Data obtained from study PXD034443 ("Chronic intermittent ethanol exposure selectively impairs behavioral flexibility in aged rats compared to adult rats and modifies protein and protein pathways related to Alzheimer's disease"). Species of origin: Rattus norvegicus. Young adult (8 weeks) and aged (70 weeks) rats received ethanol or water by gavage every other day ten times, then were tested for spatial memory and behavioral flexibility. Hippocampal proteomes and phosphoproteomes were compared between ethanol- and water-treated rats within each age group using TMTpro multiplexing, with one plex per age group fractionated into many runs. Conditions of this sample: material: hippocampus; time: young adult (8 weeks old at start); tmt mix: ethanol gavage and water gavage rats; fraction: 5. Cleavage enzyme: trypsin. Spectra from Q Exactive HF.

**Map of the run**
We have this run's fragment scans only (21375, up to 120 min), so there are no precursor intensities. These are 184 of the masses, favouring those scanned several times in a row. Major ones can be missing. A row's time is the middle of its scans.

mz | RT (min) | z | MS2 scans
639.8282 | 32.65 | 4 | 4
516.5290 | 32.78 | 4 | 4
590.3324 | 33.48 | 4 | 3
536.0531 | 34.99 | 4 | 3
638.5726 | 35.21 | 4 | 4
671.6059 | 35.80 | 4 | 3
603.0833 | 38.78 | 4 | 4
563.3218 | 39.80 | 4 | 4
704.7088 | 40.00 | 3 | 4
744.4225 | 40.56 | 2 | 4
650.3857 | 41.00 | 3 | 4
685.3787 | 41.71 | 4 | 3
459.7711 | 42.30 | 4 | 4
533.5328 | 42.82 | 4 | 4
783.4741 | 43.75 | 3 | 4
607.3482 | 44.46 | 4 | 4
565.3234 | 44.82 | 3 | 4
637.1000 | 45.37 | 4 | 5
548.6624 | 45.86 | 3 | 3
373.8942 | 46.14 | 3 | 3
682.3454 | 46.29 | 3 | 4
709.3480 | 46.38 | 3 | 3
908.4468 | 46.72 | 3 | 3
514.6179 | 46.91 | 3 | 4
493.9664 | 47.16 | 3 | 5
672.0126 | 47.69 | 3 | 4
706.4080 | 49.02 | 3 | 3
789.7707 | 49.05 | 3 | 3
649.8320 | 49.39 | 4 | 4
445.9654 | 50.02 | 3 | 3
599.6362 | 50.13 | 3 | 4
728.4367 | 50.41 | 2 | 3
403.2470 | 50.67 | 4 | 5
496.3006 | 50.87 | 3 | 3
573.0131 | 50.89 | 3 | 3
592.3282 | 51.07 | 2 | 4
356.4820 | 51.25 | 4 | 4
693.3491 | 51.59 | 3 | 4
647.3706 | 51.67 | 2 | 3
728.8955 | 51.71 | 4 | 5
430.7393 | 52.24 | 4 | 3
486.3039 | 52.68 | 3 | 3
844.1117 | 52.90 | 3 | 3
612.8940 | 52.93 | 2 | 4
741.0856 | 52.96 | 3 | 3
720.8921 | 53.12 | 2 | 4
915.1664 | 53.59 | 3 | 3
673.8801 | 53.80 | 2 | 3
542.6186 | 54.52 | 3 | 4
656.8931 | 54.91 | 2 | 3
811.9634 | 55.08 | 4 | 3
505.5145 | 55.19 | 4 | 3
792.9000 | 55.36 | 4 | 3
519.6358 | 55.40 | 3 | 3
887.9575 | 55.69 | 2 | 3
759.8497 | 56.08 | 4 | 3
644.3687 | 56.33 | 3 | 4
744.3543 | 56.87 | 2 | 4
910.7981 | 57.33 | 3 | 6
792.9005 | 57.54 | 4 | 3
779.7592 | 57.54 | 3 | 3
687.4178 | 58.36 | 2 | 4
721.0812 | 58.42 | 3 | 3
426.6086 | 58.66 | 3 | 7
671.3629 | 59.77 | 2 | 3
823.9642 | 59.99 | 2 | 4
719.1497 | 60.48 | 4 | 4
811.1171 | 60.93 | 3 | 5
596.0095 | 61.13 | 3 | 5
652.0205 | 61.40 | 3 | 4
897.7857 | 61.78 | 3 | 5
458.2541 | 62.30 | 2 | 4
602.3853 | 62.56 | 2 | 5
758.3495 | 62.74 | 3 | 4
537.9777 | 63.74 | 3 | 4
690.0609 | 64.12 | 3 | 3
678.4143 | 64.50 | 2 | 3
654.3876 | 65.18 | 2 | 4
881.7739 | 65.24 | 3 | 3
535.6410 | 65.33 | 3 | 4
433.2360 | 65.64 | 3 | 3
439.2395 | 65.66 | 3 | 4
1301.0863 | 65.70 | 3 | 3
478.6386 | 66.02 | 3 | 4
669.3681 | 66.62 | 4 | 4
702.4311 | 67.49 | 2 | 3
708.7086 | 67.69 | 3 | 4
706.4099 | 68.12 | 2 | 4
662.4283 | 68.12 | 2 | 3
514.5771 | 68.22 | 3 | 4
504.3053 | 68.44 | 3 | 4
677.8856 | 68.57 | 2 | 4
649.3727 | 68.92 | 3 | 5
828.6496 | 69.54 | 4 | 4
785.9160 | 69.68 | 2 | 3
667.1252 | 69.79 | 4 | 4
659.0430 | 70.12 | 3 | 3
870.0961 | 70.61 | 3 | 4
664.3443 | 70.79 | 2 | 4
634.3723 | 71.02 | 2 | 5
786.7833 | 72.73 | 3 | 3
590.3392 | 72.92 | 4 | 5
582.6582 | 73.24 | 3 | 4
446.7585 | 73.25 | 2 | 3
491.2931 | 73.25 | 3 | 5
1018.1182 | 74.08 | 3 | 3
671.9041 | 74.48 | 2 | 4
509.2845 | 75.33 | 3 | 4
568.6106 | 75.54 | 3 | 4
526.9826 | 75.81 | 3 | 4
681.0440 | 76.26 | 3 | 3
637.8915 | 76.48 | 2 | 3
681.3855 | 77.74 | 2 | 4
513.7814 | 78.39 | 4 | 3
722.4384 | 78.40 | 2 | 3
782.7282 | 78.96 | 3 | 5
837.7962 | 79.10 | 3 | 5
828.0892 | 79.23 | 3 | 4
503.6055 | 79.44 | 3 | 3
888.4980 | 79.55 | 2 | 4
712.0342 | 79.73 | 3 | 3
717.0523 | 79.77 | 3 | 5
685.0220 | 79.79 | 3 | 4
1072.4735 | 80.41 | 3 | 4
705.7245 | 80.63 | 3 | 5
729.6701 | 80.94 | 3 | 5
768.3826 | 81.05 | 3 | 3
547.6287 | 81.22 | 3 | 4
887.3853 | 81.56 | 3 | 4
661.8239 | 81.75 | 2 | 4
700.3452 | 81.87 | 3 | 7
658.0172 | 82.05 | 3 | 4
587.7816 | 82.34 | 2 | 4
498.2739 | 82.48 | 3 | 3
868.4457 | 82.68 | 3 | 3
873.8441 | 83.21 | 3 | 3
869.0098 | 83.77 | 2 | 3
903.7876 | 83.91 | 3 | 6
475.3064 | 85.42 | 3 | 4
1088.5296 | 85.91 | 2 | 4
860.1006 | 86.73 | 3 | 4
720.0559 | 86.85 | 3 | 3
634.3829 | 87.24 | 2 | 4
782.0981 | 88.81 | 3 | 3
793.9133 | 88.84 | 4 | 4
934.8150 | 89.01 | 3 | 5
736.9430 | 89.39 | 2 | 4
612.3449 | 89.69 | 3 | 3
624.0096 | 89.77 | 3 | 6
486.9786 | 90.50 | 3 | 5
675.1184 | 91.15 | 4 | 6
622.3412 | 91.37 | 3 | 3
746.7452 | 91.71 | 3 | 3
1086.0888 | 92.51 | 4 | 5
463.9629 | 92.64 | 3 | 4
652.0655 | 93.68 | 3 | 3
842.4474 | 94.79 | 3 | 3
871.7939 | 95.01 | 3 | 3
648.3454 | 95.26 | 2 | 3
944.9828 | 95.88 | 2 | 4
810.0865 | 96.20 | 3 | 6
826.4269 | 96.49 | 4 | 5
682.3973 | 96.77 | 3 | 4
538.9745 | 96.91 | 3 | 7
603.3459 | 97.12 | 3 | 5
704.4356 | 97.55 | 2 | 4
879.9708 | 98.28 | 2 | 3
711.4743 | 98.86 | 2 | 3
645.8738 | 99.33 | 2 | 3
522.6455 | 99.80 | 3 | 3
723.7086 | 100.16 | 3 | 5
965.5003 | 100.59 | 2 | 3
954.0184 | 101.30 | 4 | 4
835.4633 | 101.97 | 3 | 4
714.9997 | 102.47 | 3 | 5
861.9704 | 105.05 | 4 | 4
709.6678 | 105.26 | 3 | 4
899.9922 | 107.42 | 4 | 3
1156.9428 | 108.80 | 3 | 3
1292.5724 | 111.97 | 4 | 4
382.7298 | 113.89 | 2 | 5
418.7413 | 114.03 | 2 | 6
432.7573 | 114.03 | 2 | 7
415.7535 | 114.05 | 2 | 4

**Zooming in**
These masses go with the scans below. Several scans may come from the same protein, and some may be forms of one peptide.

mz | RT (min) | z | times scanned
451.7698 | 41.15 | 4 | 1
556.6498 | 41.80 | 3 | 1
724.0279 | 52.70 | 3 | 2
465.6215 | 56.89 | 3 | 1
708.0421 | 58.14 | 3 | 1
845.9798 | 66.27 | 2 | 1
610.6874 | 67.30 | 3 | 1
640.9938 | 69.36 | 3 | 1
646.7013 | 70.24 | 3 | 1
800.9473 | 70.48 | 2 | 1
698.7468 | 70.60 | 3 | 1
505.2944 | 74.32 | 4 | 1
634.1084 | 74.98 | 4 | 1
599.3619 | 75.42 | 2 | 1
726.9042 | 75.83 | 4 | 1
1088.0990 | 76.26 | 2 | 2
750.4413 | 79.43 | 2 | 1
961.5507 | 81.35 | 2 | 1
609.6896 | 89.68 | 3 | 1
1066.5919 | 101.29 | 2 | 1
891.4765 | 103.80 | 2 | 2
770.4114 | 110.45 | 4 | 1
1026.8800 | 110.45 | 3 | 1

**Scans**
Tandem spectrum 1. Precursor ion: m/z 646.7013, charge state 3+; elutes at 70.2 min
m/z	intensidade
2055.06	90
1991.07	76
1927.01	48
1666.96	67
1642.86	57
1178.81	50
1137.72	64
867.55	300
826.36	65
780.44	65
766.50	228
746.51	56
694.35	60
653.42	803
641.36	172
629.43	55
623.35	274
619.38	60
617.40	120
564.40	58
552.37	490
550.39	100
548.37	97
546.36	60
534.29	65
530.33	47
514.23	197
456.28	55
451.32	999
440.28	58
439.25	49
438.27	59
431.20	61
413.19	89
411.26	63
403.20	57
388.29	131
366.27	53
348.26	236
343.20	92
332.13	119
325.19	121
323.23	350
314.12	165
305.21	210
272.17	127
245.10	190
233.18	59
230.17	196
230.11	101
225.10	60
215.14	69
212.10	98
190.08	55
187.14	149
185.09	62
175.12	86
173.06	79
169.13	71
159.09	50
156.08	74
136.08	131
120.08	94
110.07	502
Peptide call: QTIIGQPM[+15.9949]SVTITTK[+304.2071]
Estimated confidence: 85%
Competing matches: QTIIGQP[+15.9949]MSVTITTK[+304.2071] (prob. 10%)
Positional isomers that this scan does not fully resolve.
Protein: Tripartite motif-containing protein 2 (Trim2, D3ZQG6)
Fragment assignments (first sequence): 451.32 (y1); 552.37 (y2); 653.42 (y3); 766.50 (y4); 867.55 (y5); 230.11 (b2); 343.20 (b3); 456.28 (b4); 641.36 (b6); 212.10 (b2-H2O); 325.19 (b3-H2O); 438.27 (b4-H2O); 439.25 (b4-NH3); 623.35 (b6-H2O); 187.14 (int TI-CO); 215.14 (int TI); 245.10 (int PM[+15.9949]); 314.12 (int PM[+15.9949]S-H2O); 332.13 (int PM[+15.9949]S); 431.20 (int PM[+15.9949]SV); 305.21 (intact tag)

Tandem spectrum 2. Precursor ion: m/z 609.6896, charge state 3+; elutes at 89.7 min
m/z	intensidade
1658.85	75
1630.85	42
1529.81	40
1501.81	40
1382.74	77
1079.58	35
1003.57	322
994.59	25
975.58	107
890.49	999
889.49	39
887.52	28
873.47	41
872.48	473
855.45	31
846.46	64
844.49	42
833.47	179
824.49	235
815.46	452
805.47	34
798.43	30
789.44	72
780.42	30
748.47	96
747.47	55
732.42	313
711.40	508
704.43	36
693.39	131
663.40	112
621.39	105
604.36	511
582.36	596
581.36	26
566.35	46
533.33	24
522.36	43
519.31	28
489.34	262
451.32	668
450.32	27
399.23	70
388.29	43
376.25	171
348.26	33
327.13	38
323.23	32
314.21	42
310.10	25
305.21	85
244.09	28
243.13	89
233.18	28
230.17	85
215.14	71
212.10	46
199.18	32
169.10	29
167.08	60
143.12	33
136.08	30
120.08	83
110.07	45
Peptide call: [+304.2071]-ALDQTGLLEMK[+304.2071]
Estimated confidence: 99%
Competing matches: none
Protein: Protein transport protein SEC23 (Sec23a, F7F6X6)
Fragment assignments: 451.32 (y1); 582.36 (y2); 711.40 (y3); 824.49 (y4); 994.59 (y6); 376.25 (b1); 489.34 (b2); 604.36 (b3); 732.42 (b4); 833.47 (b5); 890.49 (b6); 1003.57 (b7); 693.39 (y3-H2O); 815.46 (b5-H2O); 872.48 (b6-H2O); 873.47 (b6-NH3); 348.26 (a1); 704.43 (a4); 805.47 (a5); 975.58 (a7); 215.14 (int LE-CO); 243.13 (int LE); 244.09 (int DQ); 305.21 (intact tag)

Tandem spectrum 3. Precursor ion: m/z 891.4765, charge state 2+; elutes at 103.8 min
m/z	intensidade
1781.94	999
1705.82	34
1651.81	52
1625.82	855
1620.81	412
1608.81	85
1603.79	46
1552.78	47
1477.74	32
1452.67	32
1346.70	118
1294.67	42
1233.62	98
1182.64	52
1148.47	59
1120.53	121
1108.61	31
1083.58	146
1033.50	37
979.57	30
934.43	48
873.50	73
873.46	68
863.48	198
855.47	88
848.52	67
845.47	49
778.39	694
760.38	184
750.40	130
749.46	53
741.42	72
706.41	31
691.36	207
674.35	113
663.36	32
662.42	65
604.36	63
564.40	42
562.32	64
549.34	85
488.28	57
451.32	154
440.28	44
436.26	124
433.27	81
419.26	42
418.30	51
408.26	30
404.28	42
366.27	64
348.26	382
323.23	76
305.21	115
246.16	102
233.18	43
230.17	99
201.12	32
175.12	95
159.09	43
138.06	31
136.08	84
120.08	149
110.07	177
Peptide call: [+304.2071]-MLLSVMEGELEAR
Estimated confidence: 99%
Competing matches: none
Protein: Cortactin-binding protein 2 (Cttnbp2, Q2IBD4)
Fragment assignments: 175.12 (y1); 246.16 (y2); 488.28 (y4); 674.35 (y6); 934.43 (y8); 1033.50 (y9); 1120.53 (y10); 1233.62 (y11); 1346.70 (y12); 436.26 (b1); 549.34 (b2); 662.42 (b3); 749.46 (b4); 848.52 (b5); 979.57 (b6); 1108.61 (b7); 1294.67 (b9); 408.26 (a1); 1781.94 (parent); 305.21 (intact tag)

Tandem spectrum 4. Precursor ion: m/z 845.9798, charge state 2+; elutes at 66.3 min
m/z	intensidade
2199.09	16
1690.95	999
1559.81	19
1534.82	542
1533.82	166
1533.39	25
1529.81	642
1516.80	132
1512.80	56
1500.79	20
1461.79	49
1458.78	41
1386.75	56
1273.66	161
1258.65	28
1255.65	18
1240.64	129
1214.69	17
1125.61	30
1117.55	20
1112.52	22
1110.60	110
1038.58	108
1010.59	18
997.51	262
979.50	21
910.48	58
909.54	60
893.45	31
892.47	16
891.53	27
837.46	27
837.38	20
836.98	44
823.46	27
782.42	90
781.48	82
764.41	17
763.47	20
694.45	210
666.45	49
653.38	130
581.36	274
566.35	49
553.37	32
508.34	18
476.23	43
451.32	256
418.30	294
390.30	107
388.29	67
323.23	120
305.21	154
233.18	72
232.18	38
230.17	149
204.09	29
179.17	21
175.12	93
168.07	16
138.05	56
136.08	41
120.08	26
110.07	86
Peptide call: [+304.2071]-LYISQESDK[+304.2071]
Estimated confidence: 99%
Competing matches: none
Protein: Phosphatidylinositol 4-kinase alpha (Pi4ka, O08662)
Fragment assignments: 451.32 (y1); 566.35 (y2); 653.38 (y3); 782.42 (y4); 910.48 (y5); 997.51 (y6); 1110.60 (y7); 1273.66 (y8); 418.30 (b1); 581.36 (b2); 694.45 (b3); 781.48 (b4); 909.54 (b5); 1038.58 (b6); 1125.61 (b7); 1240.64 (b8); 764.41 (y4-H2O); 892.47 (y5-H2O); 893.45 (y5-NH3); 979.50 (y6-H2O); 1255.65 (y8-H2O); 763.47 (b4-H2O); 891.53 (b5-H2O); 390.30 (a1); 553.37 (a2); 666.45 (a3); 1010.59 (a6); 836.98 (parent-H2O++); 837.46 (parent-NH3++); 1690.95 (parent); 136.08 (immonium Y); 305.21 (intact tag)

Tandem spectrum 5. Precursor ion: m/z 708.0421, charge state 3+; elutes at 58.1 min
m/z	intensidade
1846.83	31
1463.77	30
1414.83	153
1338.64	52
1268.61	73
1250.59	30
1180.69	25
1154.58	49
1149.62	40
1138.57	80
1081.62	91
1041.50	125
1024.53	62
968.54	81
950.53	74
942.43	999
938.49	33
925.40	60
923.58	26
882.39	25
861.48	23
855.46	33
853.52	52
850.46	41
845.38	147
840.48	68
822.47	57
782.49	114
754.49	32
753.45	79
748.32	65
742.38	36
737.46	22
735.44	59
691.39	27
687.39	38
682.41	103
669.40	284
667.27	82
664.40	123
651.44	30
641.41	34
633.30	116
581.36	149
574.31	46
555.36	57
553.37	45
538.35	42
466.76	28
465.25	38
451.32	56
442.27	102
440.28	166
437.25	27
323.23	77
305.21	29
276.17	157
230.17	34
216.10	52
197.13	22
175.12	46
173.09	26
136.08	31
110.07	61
Peptide call: [+304.2071]-YLTASQLVPPDNQDTR
Estimated confidence: 99%
Competing matches: none
Protein: Phosphatidylinositol 4-kinase alpha (Pi4ka, O08662)
Fragment assignments: 175.12 (y1); 276.17 (y2); 633.30 (y5); 748.32 (y6); 845.38 (y7); 942.43 (y8); 1041.50 (y9); 1154.58 (y10); 581.36 (b2); 682.41 (b3); 753.45 (b4); 840.48 (b5); 968.54 (b6); 1081.62 (b7); 1180.69 (b8); 925.40 (y8-NH3); 664.40 (b3-H2O); 735.44 (b4-H2O); 822.47 (b5-H2O); 950.53 (b6-H2O); 440.28 (a1); 553.37 (a2); 173.09 (int TA); 197.13 (int VP); 216.10 (int SQ); 667.27 (int PPDNQD); 136.08 (immonium Y); 305.21 (intact tag)

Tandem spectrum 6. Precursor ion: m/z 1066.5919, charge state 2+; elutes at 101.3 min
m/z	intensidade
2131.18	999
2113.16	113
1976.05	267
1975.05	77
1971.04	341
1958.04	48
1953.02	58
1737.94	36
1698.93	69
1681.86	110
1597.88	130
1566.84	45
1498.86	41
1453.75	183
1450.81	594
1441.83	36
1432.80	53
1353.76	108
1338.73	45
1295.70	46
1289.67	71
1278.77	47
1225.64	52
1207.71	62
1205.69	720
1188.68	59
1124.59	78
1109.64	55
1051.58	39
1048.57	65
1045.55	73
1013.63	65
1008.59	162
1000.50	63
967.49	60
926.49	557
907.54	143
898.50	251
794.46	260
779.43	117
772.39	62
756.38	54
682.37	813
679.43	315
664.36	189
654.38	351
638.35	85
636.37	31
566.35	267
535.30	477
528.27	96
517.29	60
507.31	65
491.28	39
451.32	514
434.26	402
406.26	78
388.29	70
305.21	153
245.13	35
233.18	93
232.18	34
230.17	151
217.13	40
Peptide call: [+304.2071]-ETFPFPTTLDIDK[+304.2071]
Estimated confidence: 99%
Competing matches: none
Protein: Small membrane A-kinase anchor protein (C9h2orf88, A0ABK0LCK5)
Fragment assignments: 451.32 (y1); 566.35 (y2); 679.43 (y3); 794.46 (y4); 907.54 (y5); 1008.59 (y6); 1109.64 (y7); 1353.76 (y9); 1450.81 (y10); 1597.88 (y11); 1698.93 (y12); 434.26 (b1); 535.30 (b2); 682.37 (b3); 779.43 (b4); 926.49 (b5); 1124.59 (b7); 1225.64 (b8); 1338.73 (b9); 1453.75 (b10); 1566.84 (b11); 1681.86 (b12); 1188.68 (y8-H2O); 1432.80 (y10-H2O); 517.29 (b2-H2O); 664.36 (b3-H2O); 406.26 (a1); 507.31 (a2); 654.38 (a3); 898.50 (a5); 217.13 (int FP-CO); 245.13 (int FP); 528.27 (int PTTLD); 305.21 (intact tag)

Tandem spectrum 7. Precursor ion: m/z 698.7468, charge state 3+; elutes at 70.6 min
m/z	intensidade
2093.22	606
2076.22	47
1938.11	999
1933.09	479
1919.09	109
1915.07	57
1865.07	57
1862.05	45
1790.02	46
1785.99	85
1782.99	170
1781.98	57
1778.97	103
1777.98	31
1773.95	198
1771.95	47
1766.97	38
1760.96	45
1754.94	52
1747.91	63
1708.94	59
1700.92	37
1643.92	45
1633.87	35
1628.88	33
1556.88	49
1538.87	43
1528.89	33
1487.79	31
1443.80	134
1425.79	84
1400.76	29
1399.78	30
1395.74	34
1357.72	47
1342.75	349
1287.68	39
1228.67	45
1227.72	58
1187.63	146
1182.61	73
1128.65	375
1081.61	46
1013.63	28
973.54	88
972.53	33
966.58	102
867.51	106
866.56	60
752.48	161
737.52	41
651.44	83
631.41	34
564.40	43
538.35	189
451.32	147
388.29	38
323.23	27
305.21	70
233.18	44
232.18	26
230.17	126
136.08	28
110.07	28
Peptide call: [+304.2071]-K[+304.2071]EFDVDTLSK[+304.2071]
Estimated confidence: 99%
Competing matches: none
Protein: Cortactin-binding protein 2 (Cttnbp2, Q2IBD4)
Fragment assignments: 451.32 (y1); 538.35 (y2); 651.44 (y3); 752.48 (y4); 867.51 (y5); 966.58 (y6); 1081.61 (y7); 1228.67 (y8); 1357.72 (y9); 737.52 (b1); 866.56 (b2); 1013.63 (b3); 1128.65 (b4); 1227.72 (b5); 1342.75 (b6); 1443.80 (b7); 1556.88 (b8); 1643.92 (b9); 1425.79 (b7-H2O); 1538.87 (b8-H2O); 1528.89 (a8); 305.21 (intact tag)

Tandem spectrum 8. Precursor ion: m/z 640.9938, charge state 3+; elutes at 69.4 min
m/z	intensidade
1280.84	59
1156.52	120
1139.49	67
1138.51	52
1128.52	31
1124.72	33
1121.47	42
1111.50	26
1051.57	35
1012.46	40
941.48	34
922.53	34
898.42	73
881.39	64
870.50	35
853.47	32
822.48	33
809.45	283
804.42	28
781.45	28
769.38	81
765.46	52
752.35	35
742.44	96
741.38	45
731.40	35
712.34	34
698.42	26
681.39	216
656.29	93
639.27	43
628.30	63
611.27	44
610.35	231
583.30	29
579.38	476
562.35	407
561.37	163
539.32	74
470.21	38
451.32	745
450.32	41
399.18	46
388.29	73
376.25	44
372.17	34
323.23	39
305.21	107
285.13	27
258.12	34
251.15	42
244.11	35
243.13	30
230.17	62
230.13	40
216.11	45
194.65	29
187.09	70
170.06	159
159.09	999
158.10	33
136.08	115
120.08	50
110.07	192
Peptide call: WANFHLENSGWQK[+304.2071]
Estimated confidence: 99%
Competing matches: none
Protein: Plastin-3 (Pls3, Q63598)
Fragment assignments: 451.32 (y1); 579.38 (y2); 765.46 (y3); 822.48 (y4); 258.12 (b2); 372.17 (b3); 656.29 (b5); 769.38 (b6); 898.42 (b7); 1012.46 (b8); 1156.52 (b10); 561.37 (y2-H2O); 562.35 (y2-NH3); 639.27 (b5-NH3); 752.35 (b6-NH3); 881.39 (b7-NH3); 1138.51 (b10-H2O); 1139.49 (b10-NH3); 230.13 (a2); 628.30 (a5); 741.38 (a6); 1128.52 (a10); 216.11 (int GW-CO); 243.13 (int LE); 244.11 (int GW); 251.15 (int HL); 285.13 (int FH); 399.18 (int NFH); 470.21 (int ANFH); 110.07 (immonium H); 120.08 (immonium F); 159.09 (immonium W); 305.21 (intact tag)

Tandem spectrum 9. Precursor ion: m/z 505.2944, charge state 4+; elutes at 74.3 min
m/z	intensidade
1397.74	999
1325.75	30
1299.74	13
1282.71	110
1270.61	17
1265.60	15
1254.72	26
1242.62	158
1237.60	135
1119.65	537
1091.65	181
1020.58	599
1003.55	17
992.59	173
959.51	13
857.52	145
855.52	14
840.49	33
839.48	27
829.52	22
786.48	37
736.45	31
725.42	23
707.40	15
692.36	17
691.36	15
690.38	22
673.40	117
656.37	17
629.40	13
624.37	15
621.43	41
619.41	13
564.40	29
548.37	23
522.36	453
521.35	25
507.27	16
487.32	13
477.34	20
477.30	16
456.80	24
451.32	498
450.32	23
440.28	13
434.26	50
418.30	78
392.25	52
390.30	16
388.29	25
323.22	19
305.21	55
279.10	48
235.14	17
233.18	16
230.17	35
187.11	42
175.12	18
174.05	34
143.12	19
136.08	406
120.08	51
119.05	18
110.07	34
Peptide call: [+304.2071]-RPDIAYVYDVAK[+304.2071]
Estimated confidence: 99%
Competing matches: none
Protein: Serine/threonine-protein kinase Nek7 (Nek7, D3ZBE5)
Fragment assignments: 451.32 (y1); 522.36 (y2); 621.43 (y3); 736.45 (y4); 673.40 (b3); 786.48 (b4); 857.52 (b5); 1020.58 (b6); 1119.65 (b7); 1282.71 (b8); 1397.74 (b9); 656.37 (b3-NH3); 840.49 (b5-NH3); 1003.55 (b6-NH3); 829.52 (a5); 992.59 (a6); 1091.65 (a7); 1254.72 (a8); 279.10 (int YD); 136.08 (immonium Y); 305.21 (intact tag)

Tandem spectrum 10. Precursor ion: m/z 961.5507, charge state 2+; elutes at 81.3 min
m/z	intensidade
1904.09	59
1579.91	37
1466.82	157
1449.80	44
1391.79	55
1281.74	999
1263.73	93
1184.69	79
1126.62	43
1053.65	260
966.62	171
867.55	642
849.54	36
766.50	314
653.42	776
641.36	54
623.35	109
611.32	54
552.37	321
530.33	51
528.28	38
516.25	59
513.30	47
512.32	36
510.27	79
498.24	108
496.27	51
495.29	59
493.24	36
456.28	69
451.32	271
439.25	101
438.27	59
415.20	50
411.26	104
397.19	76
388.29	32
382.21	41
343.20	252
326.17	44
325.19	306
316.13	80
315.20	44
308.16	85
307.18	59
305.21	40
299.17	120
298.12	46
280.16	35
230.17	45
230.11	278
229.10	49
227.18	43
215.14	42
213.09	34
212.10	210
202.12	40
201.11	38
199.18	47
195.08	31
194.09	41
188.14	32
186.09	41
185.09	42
Compared with scan 1, this peptide measures about 16.00 Da lighter. The peaks in common include scan 1's b3, b4, b6, y1, y2, y3, y4 and y5.
Peptide call: QTIIGQPMSVTITTK[+304.2071]
Estimated confidence: 99%
Competing matches: none
Protein: Tripartite motif-containing protein 2 (Trim2, D3ZQG6)
Fragment assignments: 451.32 (y1); 552.37 (y2); 653.42 (y3); 766.50 (y4); 867.55 (y5); 966.62 (y6); 1053.65 (y7); 1184.69 (y8); 1281.74 (y9); 1466.82 (y11); 1579.91 (y12); 230.11 (b2); 343.20 (b3); 456.28 (b4); 513.30 (b5); 641.36 (b6); 849.54 (y5-H2O); 1263.73 (y9-H2O); 1391.79 (y10-H2O); 1449.80 (y11-NH3); 212.10 (b2-H2O); 213.09 (b2-NH3); 325.19 (b3-H2O); 326.17 (b3-NH3); 438.27 (b4-H2O); 439.25 (b4-NH3); 495.29 (b5-H2O); 496.27 (b5-NH3); 623.35 (b6-H2O); 202.12 (a2); 315.20 (a3); 186.09 (int GQ); 199.18 (int II-CO); 201.11 (int PM-CO); 215.14 (int TI); 227.18 (int II); 229.10 (int PM); 298.12 (int PMS-H2O); 299.17 (int IGQ); 316.13 (int PMS); 415.20 (int PMSV); 516.25 (int PMSVT); 305.21 (intact tag)

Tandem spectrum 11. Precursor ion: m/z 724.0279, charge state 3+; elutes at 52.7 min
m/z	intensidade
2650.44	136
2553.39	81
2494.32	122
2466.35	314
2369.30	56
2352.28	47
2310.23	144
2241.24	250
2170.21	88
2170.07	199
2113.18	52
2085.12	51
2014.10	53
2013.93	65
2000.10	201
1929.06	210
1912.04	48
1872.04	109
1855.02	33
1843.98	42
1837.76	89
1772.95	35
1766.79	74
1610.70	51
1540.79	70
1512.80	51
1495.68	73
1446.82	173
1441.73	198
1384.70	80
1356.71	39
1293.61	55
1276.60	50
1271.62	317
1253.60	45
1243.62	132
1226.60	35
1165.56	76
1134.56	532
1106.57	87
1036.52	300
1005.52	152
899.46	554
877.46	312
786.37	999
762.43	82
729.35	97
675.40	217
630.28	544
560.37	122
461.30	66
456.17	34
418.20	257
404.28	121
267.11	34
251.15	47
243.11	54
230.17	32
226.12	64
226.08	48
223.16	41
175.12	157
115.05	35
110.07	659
Peptide call: [+304.2071]-VGVDSDQEHLGVPDNER
Estimated confidence: 99%
Competing matches: none
Protein: Sodium/hydrogen exchanger 6 (Slc9a6, D3ZJ86)
Fragment assignments: 175.12 (y1); 418.20 (y3); 630.28 (y5); 729.35 (y6); 786.37 (y7); 899.46 (y8); 1036.52 (y9); 1165.56 (y10); 1293.61 (y11); 1495.68 (y13); 1610.70 (y14); 1766.79 (y16); 404.28 (b1); 461.30 (b2); 560.37 (b3); 675.40 (b4); 762.43 (b5); 877.46 (b6); 1005.52 (b7); 1134.56 (b8); 1271.62 (b9); 1384.70 (b10); 1441.73 (b11); 1540.79 (b12); 1276.60 (y11-NH3); 1253.60 (b9-H2O); 1106.57 (a8); 1243.62 (a9); 1356.71 (a10); 1512.80 (a12); 2170.07 (parent); 223.16 (int HL-CO); 251.15 (int HL); 267.11 (int EH); 456.17 (int PDNE); 110.07 (immonium H)

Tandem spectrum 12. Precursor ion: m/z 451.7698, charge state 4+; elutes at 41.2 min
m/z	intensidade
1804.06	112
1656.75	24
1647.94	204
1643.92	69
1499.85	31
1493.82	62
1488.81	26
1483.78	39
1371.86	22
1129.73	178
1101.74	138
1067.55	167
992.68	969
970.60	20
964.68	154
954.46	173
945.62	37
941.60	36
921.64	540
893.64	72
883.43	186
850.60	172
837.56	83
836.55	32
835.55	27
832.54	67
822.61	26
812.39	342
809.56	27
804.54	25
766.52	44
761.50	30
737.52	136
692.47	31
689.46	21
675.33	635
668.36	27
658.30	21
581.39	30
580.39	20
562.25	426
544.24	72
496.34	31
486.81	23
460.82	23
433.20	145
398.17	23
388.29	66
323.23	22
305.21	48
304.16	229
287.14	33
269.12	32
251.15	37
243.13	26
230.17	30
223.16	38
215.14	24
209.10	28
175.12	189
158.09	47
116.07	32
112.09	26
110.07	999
Peptide call: [+304.2071]-K[+304.2071]LAAHLEEER
Estimated confidence: 99%
Competing matches: none
Protein: Cortactin-binding protein 2 (Cttnbp2, Q2IBD4)
Fragment assignments: 175.12 (y1); 304.16 (y2); 433.20 (y3); 562.25 (y4); 675.33 (y5); 812.39 (y6); 883.43 (y7); 954.46 (y8); 1067.55 (y9); 737.52 (b1); 850.60 (b2); 921.64 (b3); 992.68 (b4); 1129.73 (b5); 1371.86 (b7); 158.09 (y1-NH3); 287.14 (y2-NH3); 544.24 (y4-H2O); 658.30 (y5-NH3); 822.61 (a2); 893.64 (a3); 964.68 (a4); 1101.74 (a5); 1804.06 (parent); 209.10 (int AH); 215.14 (int LE-CO); 223.16 (int HL-CO); 243.13 (int LE); 251.15 (int HL); 110.07 (immonium H); 112.09 (immonium R-NH3); 305.21 (intact tag)

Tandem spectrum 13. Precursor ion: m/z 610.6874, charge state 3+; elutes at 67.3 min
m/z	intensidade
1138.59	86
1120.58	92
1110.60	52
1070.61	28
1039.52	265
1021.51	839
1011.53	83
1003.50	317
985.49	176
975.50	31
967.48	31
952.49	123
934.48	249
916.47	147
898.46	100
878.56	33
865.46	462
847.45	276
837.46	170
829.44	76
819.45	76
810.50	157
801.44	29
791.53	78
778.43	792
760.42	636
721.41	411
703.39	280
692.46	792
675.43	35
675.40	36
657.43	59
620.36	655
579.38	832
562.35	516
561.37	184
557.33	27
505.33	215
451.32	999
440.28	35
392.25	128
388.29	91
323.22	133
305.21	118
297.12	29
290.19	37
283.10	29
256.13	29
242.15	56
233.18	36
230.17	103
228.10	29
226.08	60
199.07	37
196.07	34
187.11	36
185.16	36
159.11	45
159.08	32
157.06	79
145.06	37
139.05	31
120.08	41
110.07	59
Peptide call: [+304.2071]-SLDTGSSSVLQK[+304.2071]
Estimated confidence: 99%
Competing matches: none
Protein: Swi5-dependent recombination DNA repair protein 1 homolog (Sfr1, Q6TXG9)
Fragment assignments: 451.32 (y1); 579.38 (y2); 290.19 (y2++); 692.46 (y3); 791.53 (y4); 878.56 (y5); 392.25 (b1); 505.33 (b2); 620.36 (b3); 721.41 (b4); 778.43 (b5); 865.46 (b6); 952.49 (b7); 1039.52 (b8); 1138.59 (b9); 561.37 (y2-H2O); 562.35 (y2-NH3); 675.43 (y3-NH3); 703.39 (b4-H2O); 760.42 (b5-H2O); 847.45 (b6-H2O); 934.48 (b7-H2O); 1021.51 (b8-H2O); 1120.58 (b9-H2O); 837.46 (a6); 1011.53 (a8); 1110.60 (a9); 145.06 (int GS); 159.08 (int TG); 159.11 (int SV-CO); 187.11 (int SV); 242.15 (int LQ); 305.21 (intact tag)

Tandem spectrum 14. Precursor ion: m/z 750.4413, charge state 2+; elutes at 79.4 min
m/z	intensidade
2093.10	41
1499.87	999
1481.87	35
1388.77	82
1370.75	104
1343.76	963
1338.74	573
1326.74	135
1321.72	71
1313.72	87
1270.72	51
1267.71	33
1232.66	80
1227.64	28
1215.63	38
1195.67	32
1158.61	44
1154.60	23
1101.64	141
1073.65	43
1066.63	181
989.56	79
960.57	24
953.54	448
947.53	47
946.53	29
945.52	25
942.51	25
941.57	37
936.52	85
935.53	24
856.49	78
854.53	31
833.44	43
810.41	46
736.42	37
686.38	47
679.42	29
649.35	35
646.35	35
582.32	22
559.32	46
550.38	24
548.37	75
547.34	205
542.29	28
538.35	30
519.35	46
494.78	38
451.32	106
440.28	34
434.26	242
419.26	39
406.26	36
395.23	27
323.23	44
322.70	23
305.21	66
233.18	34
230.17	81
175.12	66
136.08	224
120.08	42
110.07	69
Peptide call: [+304.2071]-ELPPLSPSLSR
Estimated confidence: 99%
Competing matches: none
Protein: Pleckstrin homology-like domain, family B, member 1 (Phldb1, A0ABK0LXJ5)
Fragment assignments: 175.12 (y1); 559.32 (y5); 646.35 (y6); 856.49 (y8); 953.54 (y9); 1066.63 (y10); 434.26 (b1); 547.34 (b2); 854.53 (b5); 542.29 (y5-NH3); 935.53 (y9-H2O); 936.52 (y9-NH3); 406.26 (a1); 519.35 (a2); 1499.87 (parent); 395.23 (int PPLS); 305.21 (intact tag)

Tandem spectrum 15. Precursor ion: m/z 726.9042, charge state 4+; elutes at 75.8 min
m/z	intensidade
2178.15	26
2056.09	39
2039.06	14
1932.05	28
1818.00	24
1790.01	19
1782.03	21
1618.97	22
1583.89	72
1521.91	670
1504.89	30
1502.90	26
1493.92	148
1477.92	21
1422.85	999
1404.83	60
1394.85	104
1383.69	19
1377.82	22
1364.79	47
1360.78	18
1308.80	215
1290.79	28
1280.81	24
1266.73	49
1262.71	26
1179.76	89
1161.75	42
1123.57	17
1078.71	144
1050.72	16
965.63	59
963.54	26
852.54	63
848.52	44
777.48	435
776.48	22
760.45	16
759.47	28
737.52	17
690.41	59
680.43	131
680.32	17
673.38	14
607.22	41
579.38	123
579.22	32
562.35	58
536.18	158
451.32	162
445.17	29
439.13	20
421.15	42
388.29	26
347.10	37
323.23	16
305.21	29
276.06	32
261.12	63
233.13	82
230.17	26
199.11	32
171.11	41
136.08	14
Peptide call: [+304.2071]-K[+304.2071]DLLTENVPYC[+57.0215]DAPTQK[+304.2071]
Estimated confidence: 99%
Competing matches: none
Protein: Complex III assembly factor LYRM7 (Lyrm7, B4F7A1)
Fragment assignments: 451.32 (y1); 579.38 (y2); 680.43 (y3); 777.48 (y4); 848.52 (y5); 963.54 (y6); 1123.57 (y7); 1383.69 (y9); 737.52 (b1); 852.54 (b2); 965.63 (b3); 1078.71 (b4); 1179.76 (b5); 1308.80 (b6); 1422.85 (b7); 1521.91 (b8); 1618.97 (b9); 1782.03 (b10); 562.35 (y2-NH3); 759.47 (y4-H2O); 760.45 (y4-NH3); 1161.75 (b5-H2O); 1290.79 (b6-H2O); 1404.83 (b7-H2O); 1504.89 (b8-NH3); 2039.06 (b12-H2O); 1050.72 (a4); 1280.81 (a6); 1394.85 (a7); 1493.92 (a8); 171.11 (int PT-CO); 199.11 (int PT); 233.13 (int PY-CO); 261.12 (int PY); 276.06 (int C[+57.0215]D); 347.10 (int C[+57.0215]DA); 421.15 (int PYC[+57.0215]); 439.13 (int YC[+57.0215]D); 536.18 (int PYC[+57.0215]D); 607.22 (int PYC[+57.0215]DA); 136.08 (immonium Y); 305.21 (intact tag)

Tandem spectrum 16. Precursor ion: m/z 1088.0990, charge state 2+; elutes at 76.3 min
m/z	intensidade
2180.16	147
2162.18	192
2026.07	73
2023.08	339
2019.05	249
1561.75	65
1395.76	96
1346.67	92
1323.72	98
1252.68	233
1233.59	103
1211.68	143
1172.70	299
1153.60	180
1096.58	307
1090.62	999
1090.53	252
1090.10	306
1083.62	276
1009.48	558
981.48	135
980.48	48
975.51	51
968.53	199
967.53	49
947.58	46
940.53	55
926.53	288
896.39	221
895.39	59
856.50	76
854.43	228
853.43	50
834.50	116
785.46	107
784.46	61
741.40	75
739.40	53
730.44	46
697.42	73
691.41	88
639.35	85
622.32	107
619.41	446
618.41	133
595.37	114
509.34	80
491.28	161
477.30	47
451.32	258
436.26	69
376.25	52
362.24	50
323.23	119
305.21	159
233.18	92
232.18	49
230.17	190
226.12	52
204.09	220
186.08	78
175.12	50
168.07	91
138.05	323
Peptide call: [+304.2071]-GEFTNLQGVAASTSGK[+304.2071]
Estimated confidence: 90%
Competing matches: none
Protein: Tripartite motif-containing protein 2 (Trim2, D3ZQG6)
Fragment assignments: 451.32 (y1); 595.37 (y3); 362.24 (b1); 491.28 (b2); 739.40 (b4); 853.43 (b5); 305.21 (intact tag)

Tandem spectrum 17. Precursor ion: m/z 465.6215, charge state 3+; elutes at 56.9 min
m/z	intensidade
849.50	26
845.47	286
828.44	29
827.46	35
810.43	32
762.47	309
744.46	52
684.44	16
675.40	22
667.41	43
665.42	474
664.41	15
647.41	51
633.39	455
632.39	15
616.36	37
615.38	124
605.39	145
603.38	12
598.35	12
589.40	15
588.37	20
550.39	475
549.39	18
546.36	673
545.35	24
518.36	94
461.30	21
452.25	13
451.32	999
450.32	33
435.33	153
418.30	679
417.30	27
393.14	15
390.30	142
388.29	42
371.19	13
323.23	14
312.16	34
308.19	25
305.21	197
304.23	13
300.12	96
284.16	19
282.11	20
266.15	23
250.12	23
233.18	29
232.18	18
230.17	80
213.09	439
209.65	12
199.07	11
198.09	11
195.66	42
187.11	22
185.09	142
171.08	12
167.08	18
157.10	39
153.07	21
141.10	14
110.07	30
Peptide call: [+304.2071]-LQSPDVK[+304.2071]
Estimated confidence: 99%
Competing matches: none
Protein: Metabotropic glutamate receptor 5 (Grm5, P31424)
Fragment assignments: 451.32 (y1); 550.39 (y2); 665.42 (y3); 762.47 (y4); 849.50 (y5); 418.30 (b1); 546.36 (b2); 633.39 (b3); 845.47 (b5); 647.41 (y3-H2O); 744.46 (y4-H2O); 615.38 (b3-H2O); 616.36 (b3-NH3); 827.46 (b5-H2O); 828.44 (b5-NH3); 390.30 (a1); 518.36 (a2); 605.39 (a3); 157.10 (int SP-CO); 167.08 (int SP-H2O); 185.09 (int SP); 213.09 (int PD); 282.11 (int SPD-H2O); 300.12 (int SPD); 312.16 (int PDV); 305.21 (intact tag)

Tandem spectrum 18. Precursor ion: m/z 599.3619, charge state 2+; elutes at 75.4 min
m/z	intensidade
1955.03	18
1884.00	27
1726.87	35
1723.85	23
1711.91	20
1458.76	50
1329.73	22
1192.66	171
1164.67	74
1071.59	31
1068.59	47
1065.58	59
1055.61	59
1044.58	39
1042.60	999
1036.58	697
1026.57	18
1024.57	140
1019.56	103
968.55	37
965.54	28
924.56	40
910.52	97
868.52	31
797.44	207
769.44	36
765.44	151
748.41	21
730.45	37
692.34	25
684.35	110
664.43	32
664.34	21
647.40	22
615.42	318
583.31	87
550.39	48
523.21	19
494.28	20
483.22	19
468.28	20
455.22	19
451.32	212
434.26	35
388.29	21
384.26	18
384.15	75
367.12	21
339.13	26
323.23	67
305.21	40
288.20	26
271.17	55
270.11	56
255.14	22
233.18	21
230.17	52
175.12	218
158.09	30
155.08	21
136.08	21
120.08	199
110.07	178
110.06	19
Peptide call: [+304.2071]-YDTLIIR
Estimated confidence: 99%
Competing matches: none
Protein: Metabotropic glutamate receptor 5 (Grm5, P31424)
Fragment assignments: 175.12 (y1); 288.20 (y2); 615.42 (y5); 730.45 (y6); 468.28 (b1); 583.31 (b2); 684.35 (b3); 797.44 (b4); 910.52 (b5); 158.09 (y1-NH3); 271.17 (y2-NH3); 384.26 (y3-NH3); 769.44 (a4); 136.08 (immonium Y); 305.21 (intact tag)

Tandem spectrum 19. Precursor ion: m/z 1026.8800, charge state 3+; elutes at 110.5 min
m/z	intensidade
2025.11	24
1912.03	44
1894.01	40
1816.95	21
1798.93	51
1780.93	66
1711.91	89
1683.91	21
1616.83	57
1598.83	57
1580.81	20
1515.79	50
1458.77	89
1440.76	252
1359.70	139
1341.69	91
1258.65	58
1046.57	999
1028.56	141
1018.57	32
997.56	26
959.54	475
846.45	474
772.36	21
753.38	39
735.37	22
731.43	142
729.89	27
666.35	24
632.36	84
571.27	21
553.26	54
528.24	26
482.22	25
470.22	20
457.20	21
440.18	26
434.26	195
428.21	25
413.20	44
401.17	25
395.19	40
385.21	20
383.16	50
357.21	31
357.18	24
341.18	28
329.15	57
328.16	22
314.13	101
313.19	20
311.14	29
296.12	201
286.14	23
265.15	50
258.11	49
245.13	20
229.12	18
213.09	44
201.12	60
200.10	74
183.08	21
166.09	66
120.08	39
Peptide call: [+304.2071]-EPTVDISPDTVGTLSLIMLAQAQEVF
Estimated confidence: 99%
Competing matches: none
Protein: Programmed cell death 6-interacting protein (Pdcd6ip, Q9QZA2)
Fragment assignments: 166.09 (y1); 265.15 (y2); 434.26 (b1); 632.36 (b3); 731.43 (b4); 846.45 (b5); 959.54 (b6); 1046.57 (b7); 1258.65 (b9); 1359.70 (b10); 1458.77 (b11); 1515.79 (b12); 1616.83 (b13); 1816.95 (b15); 1028.56 (b7-H2O); 1341.69 (b10-H2O); 1440.76 (b11-H2O); 1598.83 (b13-H2O); 1711.91 (b14-H2O); 1798.93 (b15-H2O); 1912.03 (b16-H2O); 2025.11 (b17-H2O); 1018.57 (a7); 200.10 (int AQ); 201.12 (int TV); 213.09 (int PD); 229.12 (int DI); 245.13 (int IM); 258.11 (int QE); 296.12 (int PDT-H2O); 311.14 (int AQE-H2O); 313.19 (int LAQ); 314.13 (int PDT); 328.16 (int QAQ); 329.15 (int AQE); 357.18 (int QEV); 401.17 (int SPDT); 413.20 (int PTVD); 428.21 (int AQEV); 457.20 (int QAQE); 470.22 (int PDTVG); 571.27 (int PDTVGT); 120.08 (immonium F)

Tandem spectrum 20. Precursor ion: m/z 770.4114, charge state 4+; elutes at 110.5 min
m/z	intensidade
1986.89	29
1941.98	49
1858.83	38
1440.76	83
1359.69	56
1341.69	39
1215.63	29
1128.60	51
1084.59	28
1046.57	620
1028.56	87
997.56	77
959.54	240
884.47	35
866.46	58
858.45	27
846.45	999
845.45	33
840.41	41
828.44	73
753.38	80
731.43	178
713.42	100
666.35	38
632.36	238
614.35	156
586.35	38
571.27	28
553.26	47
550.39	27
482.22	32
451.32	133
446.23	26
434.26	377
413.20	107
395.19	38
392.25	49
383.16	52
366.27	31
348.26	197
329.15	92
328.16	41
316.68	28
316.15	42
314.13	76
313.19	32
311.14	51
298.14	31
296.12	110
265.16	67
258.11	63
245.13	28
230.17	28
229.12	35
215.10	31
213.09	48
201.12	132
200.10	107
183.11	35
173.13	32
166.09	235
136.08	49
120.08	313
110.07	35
Same neutral mass as scan 19, in a different charge state and at about the same time. Shared peaks include scan 19's b3, b4, b5, b6, b7, b10, y1 and y2.
Peptide call: [+304.2071]-EPTVDISPDTVGTLSLIMLAQAQEVF
Estimated confidence: 90%
Competing matches: none
Protein: Programmed cell death 6-interacting protein (Pdcd6ip, Q9QZA2)
Fragment assignments: 166.09 (y1); 265.16 (y2); 434.26 (b1); 632.36 (b3); 731.43 (b4); 846.45 (b5); 959.54 (b6); 1046.57 (b7); 1359.69 (b10); 614.35 (b3-H2O); 713.42 (b4-H2O); 828.44 (b5-H2O); 1028.56 (b7-H2O); 1341.69 (b10-H2O); 1440.76 (b11-H2O); 173.13 (int TV-CO); 183.11 (int TV-H2O); 200.10 (int AQ); 201.12 (int TV); 213.09 (int PD); 215.10 (int VD); 229.12 (int DI); 245.13 (int IM); 258.11 (int QE); 296.12 (int PDT-H2O); 298.14 (int TVD-H2O); 311.14 (int AQE-H2O); 313.19 (int LAQ); 314.13 (int PDT); 316.15 (int TVD); 328.16 (int QAQ); 329.15 (int AQE); 413.20 (int PTVD); 571.27 (int PDTVGT); 120.08 (immonium F)

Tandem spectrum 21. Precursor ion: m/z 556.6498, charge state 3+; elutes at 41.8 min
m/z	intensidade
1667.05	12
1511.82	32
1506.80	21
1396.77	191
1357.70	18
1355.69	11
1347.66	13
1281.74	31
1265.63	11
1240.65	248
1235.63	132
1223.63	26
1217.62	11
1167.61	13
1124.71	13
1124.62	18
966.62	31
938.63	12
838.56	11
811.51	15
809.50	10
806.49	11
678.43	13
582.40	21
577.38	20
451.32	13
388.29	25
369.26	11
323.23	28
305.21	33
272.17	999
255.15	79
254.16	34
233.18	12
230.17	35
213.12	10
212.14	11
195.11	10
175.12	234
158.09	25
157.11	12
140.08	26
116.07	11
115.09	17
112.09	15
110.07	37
Peptide call: [+304.2071]-K[+304.2071]TQWEDPR
Estimated confidence: 99%
Competing matches: none
Protein: E3 ubiquitin-protein ligase NEDD4 (Nedd4, Q62940)
Fragment assignments: 175.12 (y1); 272.17 (y2); 369.26 (b1++); 838.56 (b2); 966.62 (b3); 1281.74 (b5); 1396.77 (b6); 157.11 (y1-H2O); 158.09 (y1-NH3); 254.16 (y2-H2O); 255.15 (y2-NH3); 938.63 (a3); 112.09 (immonium R-NH3); 305.21 (intact tag)

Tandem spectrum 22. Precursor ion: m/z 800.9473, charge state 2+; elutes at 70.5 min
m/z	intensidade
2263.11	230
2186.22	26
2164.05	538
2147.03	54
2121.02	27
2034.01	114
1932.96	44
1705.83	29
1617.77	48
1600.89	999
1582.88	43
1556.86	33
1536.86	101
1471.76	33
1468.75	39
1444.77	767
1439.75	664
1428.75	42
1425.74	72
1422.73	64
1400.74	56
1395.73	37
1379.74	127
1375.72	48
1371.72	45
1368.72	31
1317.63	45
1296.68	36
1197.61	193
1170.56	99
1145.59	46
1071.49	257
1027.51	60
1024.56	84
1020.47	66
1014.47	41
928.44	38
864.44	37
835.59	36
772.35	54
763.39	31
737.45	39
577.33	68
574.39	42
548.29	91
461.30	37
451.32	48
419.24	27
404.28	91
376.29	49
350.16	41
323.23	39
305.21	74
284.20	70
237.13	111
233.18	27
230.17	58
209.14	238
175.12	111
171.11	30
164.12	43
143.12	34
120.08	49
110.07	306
Peptide call: [+304.2071]-VGLYTGEISTTR
Estimated confidence: 90%
Competing matches: none
Protein: Protocadherin alpha-4 (Pcdha4, Q767I8)
Fragment assignments: 175.12 (y1); 577.33 (y5); 763.39 (y7); 864.44 (y8); 1027.51 (y9); 1197.61 (y11); 404.28 (b1); 461.30 (b2); 574.39 (b3); 737.45 (b4); 1024.56 (b7); 376.29 (a1); 1600.89 (parent); 305.21 (intact tag)

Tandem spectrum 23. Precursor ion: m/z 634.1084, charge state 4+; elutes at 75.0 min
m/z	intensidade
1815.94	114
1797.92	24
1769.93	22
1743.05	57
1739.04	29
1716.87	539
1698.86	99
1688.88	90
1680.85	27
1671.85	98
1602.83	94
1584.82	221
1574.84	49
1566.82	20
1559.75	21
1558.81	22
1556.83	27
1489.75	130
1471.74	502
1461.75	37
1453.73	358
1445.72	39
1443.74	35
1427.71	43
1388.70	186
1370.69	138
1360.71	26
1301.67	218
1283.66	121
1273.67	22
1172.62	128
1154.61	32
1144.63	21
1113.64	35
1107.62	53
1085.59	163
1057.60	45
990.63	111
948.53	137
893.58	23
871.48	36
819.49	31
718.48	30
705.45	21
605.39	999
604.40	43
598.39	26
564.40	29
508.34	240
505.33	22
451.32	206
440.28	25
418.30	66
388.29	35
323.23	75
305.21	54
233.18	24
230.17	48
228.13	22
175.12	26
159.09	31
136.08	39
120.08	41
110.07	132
Peptide call: [+304.2071]-ISVTNEHSESTLNVLPGK[+304.2071]
Estimated confidence: 99%
Competing matches: none
Protein: Phosphatidylinositol 4-kinase alpha (Pi4ka, O08662)
Fragment assignments: 451.32 (y1); 508.34 (y2); 605.39 (y3); 718.48 (y4); 418.30 (b1); 505.33 (b2); 604.40 (b3); 705.45 (b4); 819.49 (b5); 948.53 (b6); 1085.59 (b7); 1172.62 (b8); 1301.67 (b9); 1388.70 (b10); 1489.75 (b11); 1602.83 (b12); 1716.87 (b13); 1815.94 (b14); 1154.61 (b8-H2O); 1283.66 (b9-H2O); 1370.69 (b10-H2O); 1471.74 (b11-H2O); 1584.82 (b12-H2O); 1698.86 (b13-H2O); 1797.92 (b14-H2O); 1057.60 (a7); 1144.63 (a8); 1273.67 (a9); 1360.71 (a10); 1461.75 (a11); 1574.84 (a12); 1688.88 (a13); 228.13 (int LN); 440.28 (int LNVL); 110.07 (immonium H); 305.21 (intact tag)

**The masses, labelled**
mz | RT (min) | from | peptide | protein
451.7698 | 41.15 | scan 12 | [+304.2071]-K[+304.2071]LAAHLEEER | Cttnbp2
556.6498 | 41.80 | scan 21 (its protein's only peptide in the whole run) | [+304.2071]-K[+304.2071]TQWEDPR | Nedd4 (rests on one peptide)
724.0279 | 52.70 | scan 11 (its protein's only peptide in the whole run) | [+304.2071]-VGVDSDQEHLGVPDNER | Slc9a6 (rests on one peptide)
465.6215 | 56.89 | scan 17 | [+304.2071]-LQSPDVK[+304.2071] | Grm5
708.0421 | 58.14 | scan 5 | [+304.2071]-YLTASQLVPPDNQDTR | Pi4ka
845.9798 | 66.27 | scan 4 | [+304.2071]-LYISQESDK[+304.2071] | Pi4ka
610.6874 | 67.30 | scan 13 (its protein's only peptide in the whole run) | [+304.2071]-SLDTGSSSVLQK[+304.2071] | Sfr1 (rests on one peptide)
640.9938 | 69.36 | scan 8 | WANFHLENSGWQK[+304.2071] | Pls3
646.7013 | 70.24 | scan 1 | QTIIGQPM[+15.9949]SVTITTK[+304.2071] (site uncertain) | Trim2
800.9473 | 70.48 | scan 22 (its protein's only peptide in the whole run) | [+304.2071]-VGLYTGEISTTR | Pcdha4 (rests on one peptide)
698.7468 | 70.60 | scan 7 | [+304.2071]-K[+304.2071]EFDVDTLSK[+304.2071] | Cttnbp2
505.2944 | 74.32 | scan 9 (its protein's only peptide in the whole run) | [+304.2071]-RPDIAYVYDVAK[+304.2071] | Nek7 (rests on one peptide)
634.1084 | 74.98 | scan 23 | [+304.2071]-ISVTNEHSESTLNVLPGK[+304.2071] | Pi4ka
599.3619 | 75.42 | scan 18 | [+304.2071]-YDTLIIR | Grm5
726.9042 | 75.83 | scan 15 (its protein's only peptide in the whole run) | [+304.2071]-K[+304.2071]DLLTENVPYC[+57.0215]DAPTQK[+304.2071] | Lyrm7 (rests on one peptide)
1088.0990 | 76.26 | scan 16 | [+304.2071]-GEFTNLQGVAASTSGK[+304.2071] | Trim2
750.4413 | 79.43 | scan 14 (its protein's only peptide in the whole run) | [+304.2071]-ELPPLSPSLSR | Phldb1 (rests on one peptide)
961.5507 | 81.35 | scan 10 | QTIIGQPMSVTITTK[+304.2071] | Trim2
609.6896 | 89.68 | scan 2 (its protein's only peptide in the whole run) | [+304.2071]-ALDQTGLLEMK[+304.2071] | Sec23a (rests on one peptide)
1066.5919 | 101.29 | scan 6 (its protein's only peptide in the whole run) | [+304.2071]-ETFPFPTTLDIDK[+304.2071] | C9h2orf88 (rests on one peptide)
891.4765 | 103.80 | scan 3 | [+304.2071]-MLLSVMEGELEAR | Cttnbp2
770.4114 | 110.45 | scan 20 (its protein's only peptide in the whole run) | [+304.2071]-EPTVDISPDTVGTLSLIMLAQAQEVF | Pdcd6ip (rests on one peptide)
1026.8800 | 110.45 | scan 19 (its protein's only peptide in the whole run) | [+304.2071]-EPTVDISPDTVGTLSLIMLAQAQEVF | Pdcd6ip (rests on one peptide)

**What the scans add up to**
- Scans 1, 10 and 16: 2 peptides of Tripartite motif-containing protein 2 (Trim2, D3ZQG6). These scans cover residues 337-351 and 484-499 of its 744 residues.
- Scans 3, 7 and 12: 3 peptides of Cortactin-binding protein 2 (Cttnbp2, Q2IBD4). These scans cover residues 29-38, 43-55 and 154-163 of its 1649 residues.
- Scans 4, 5 and 23: 3 peptides of Phosphatidylinositol 4-kinase alpha (Pi4ka, O08662). These scans cover residues 532-549, 593-601 and 1414-1429 of its 2096 residues.
- Scans 17 and 18: 2 peptides of Metabotropic glutamate receptor 5 (Grm5, P31424). These scans cover residues 328-334 and 1188-1194 of its 1203 residues.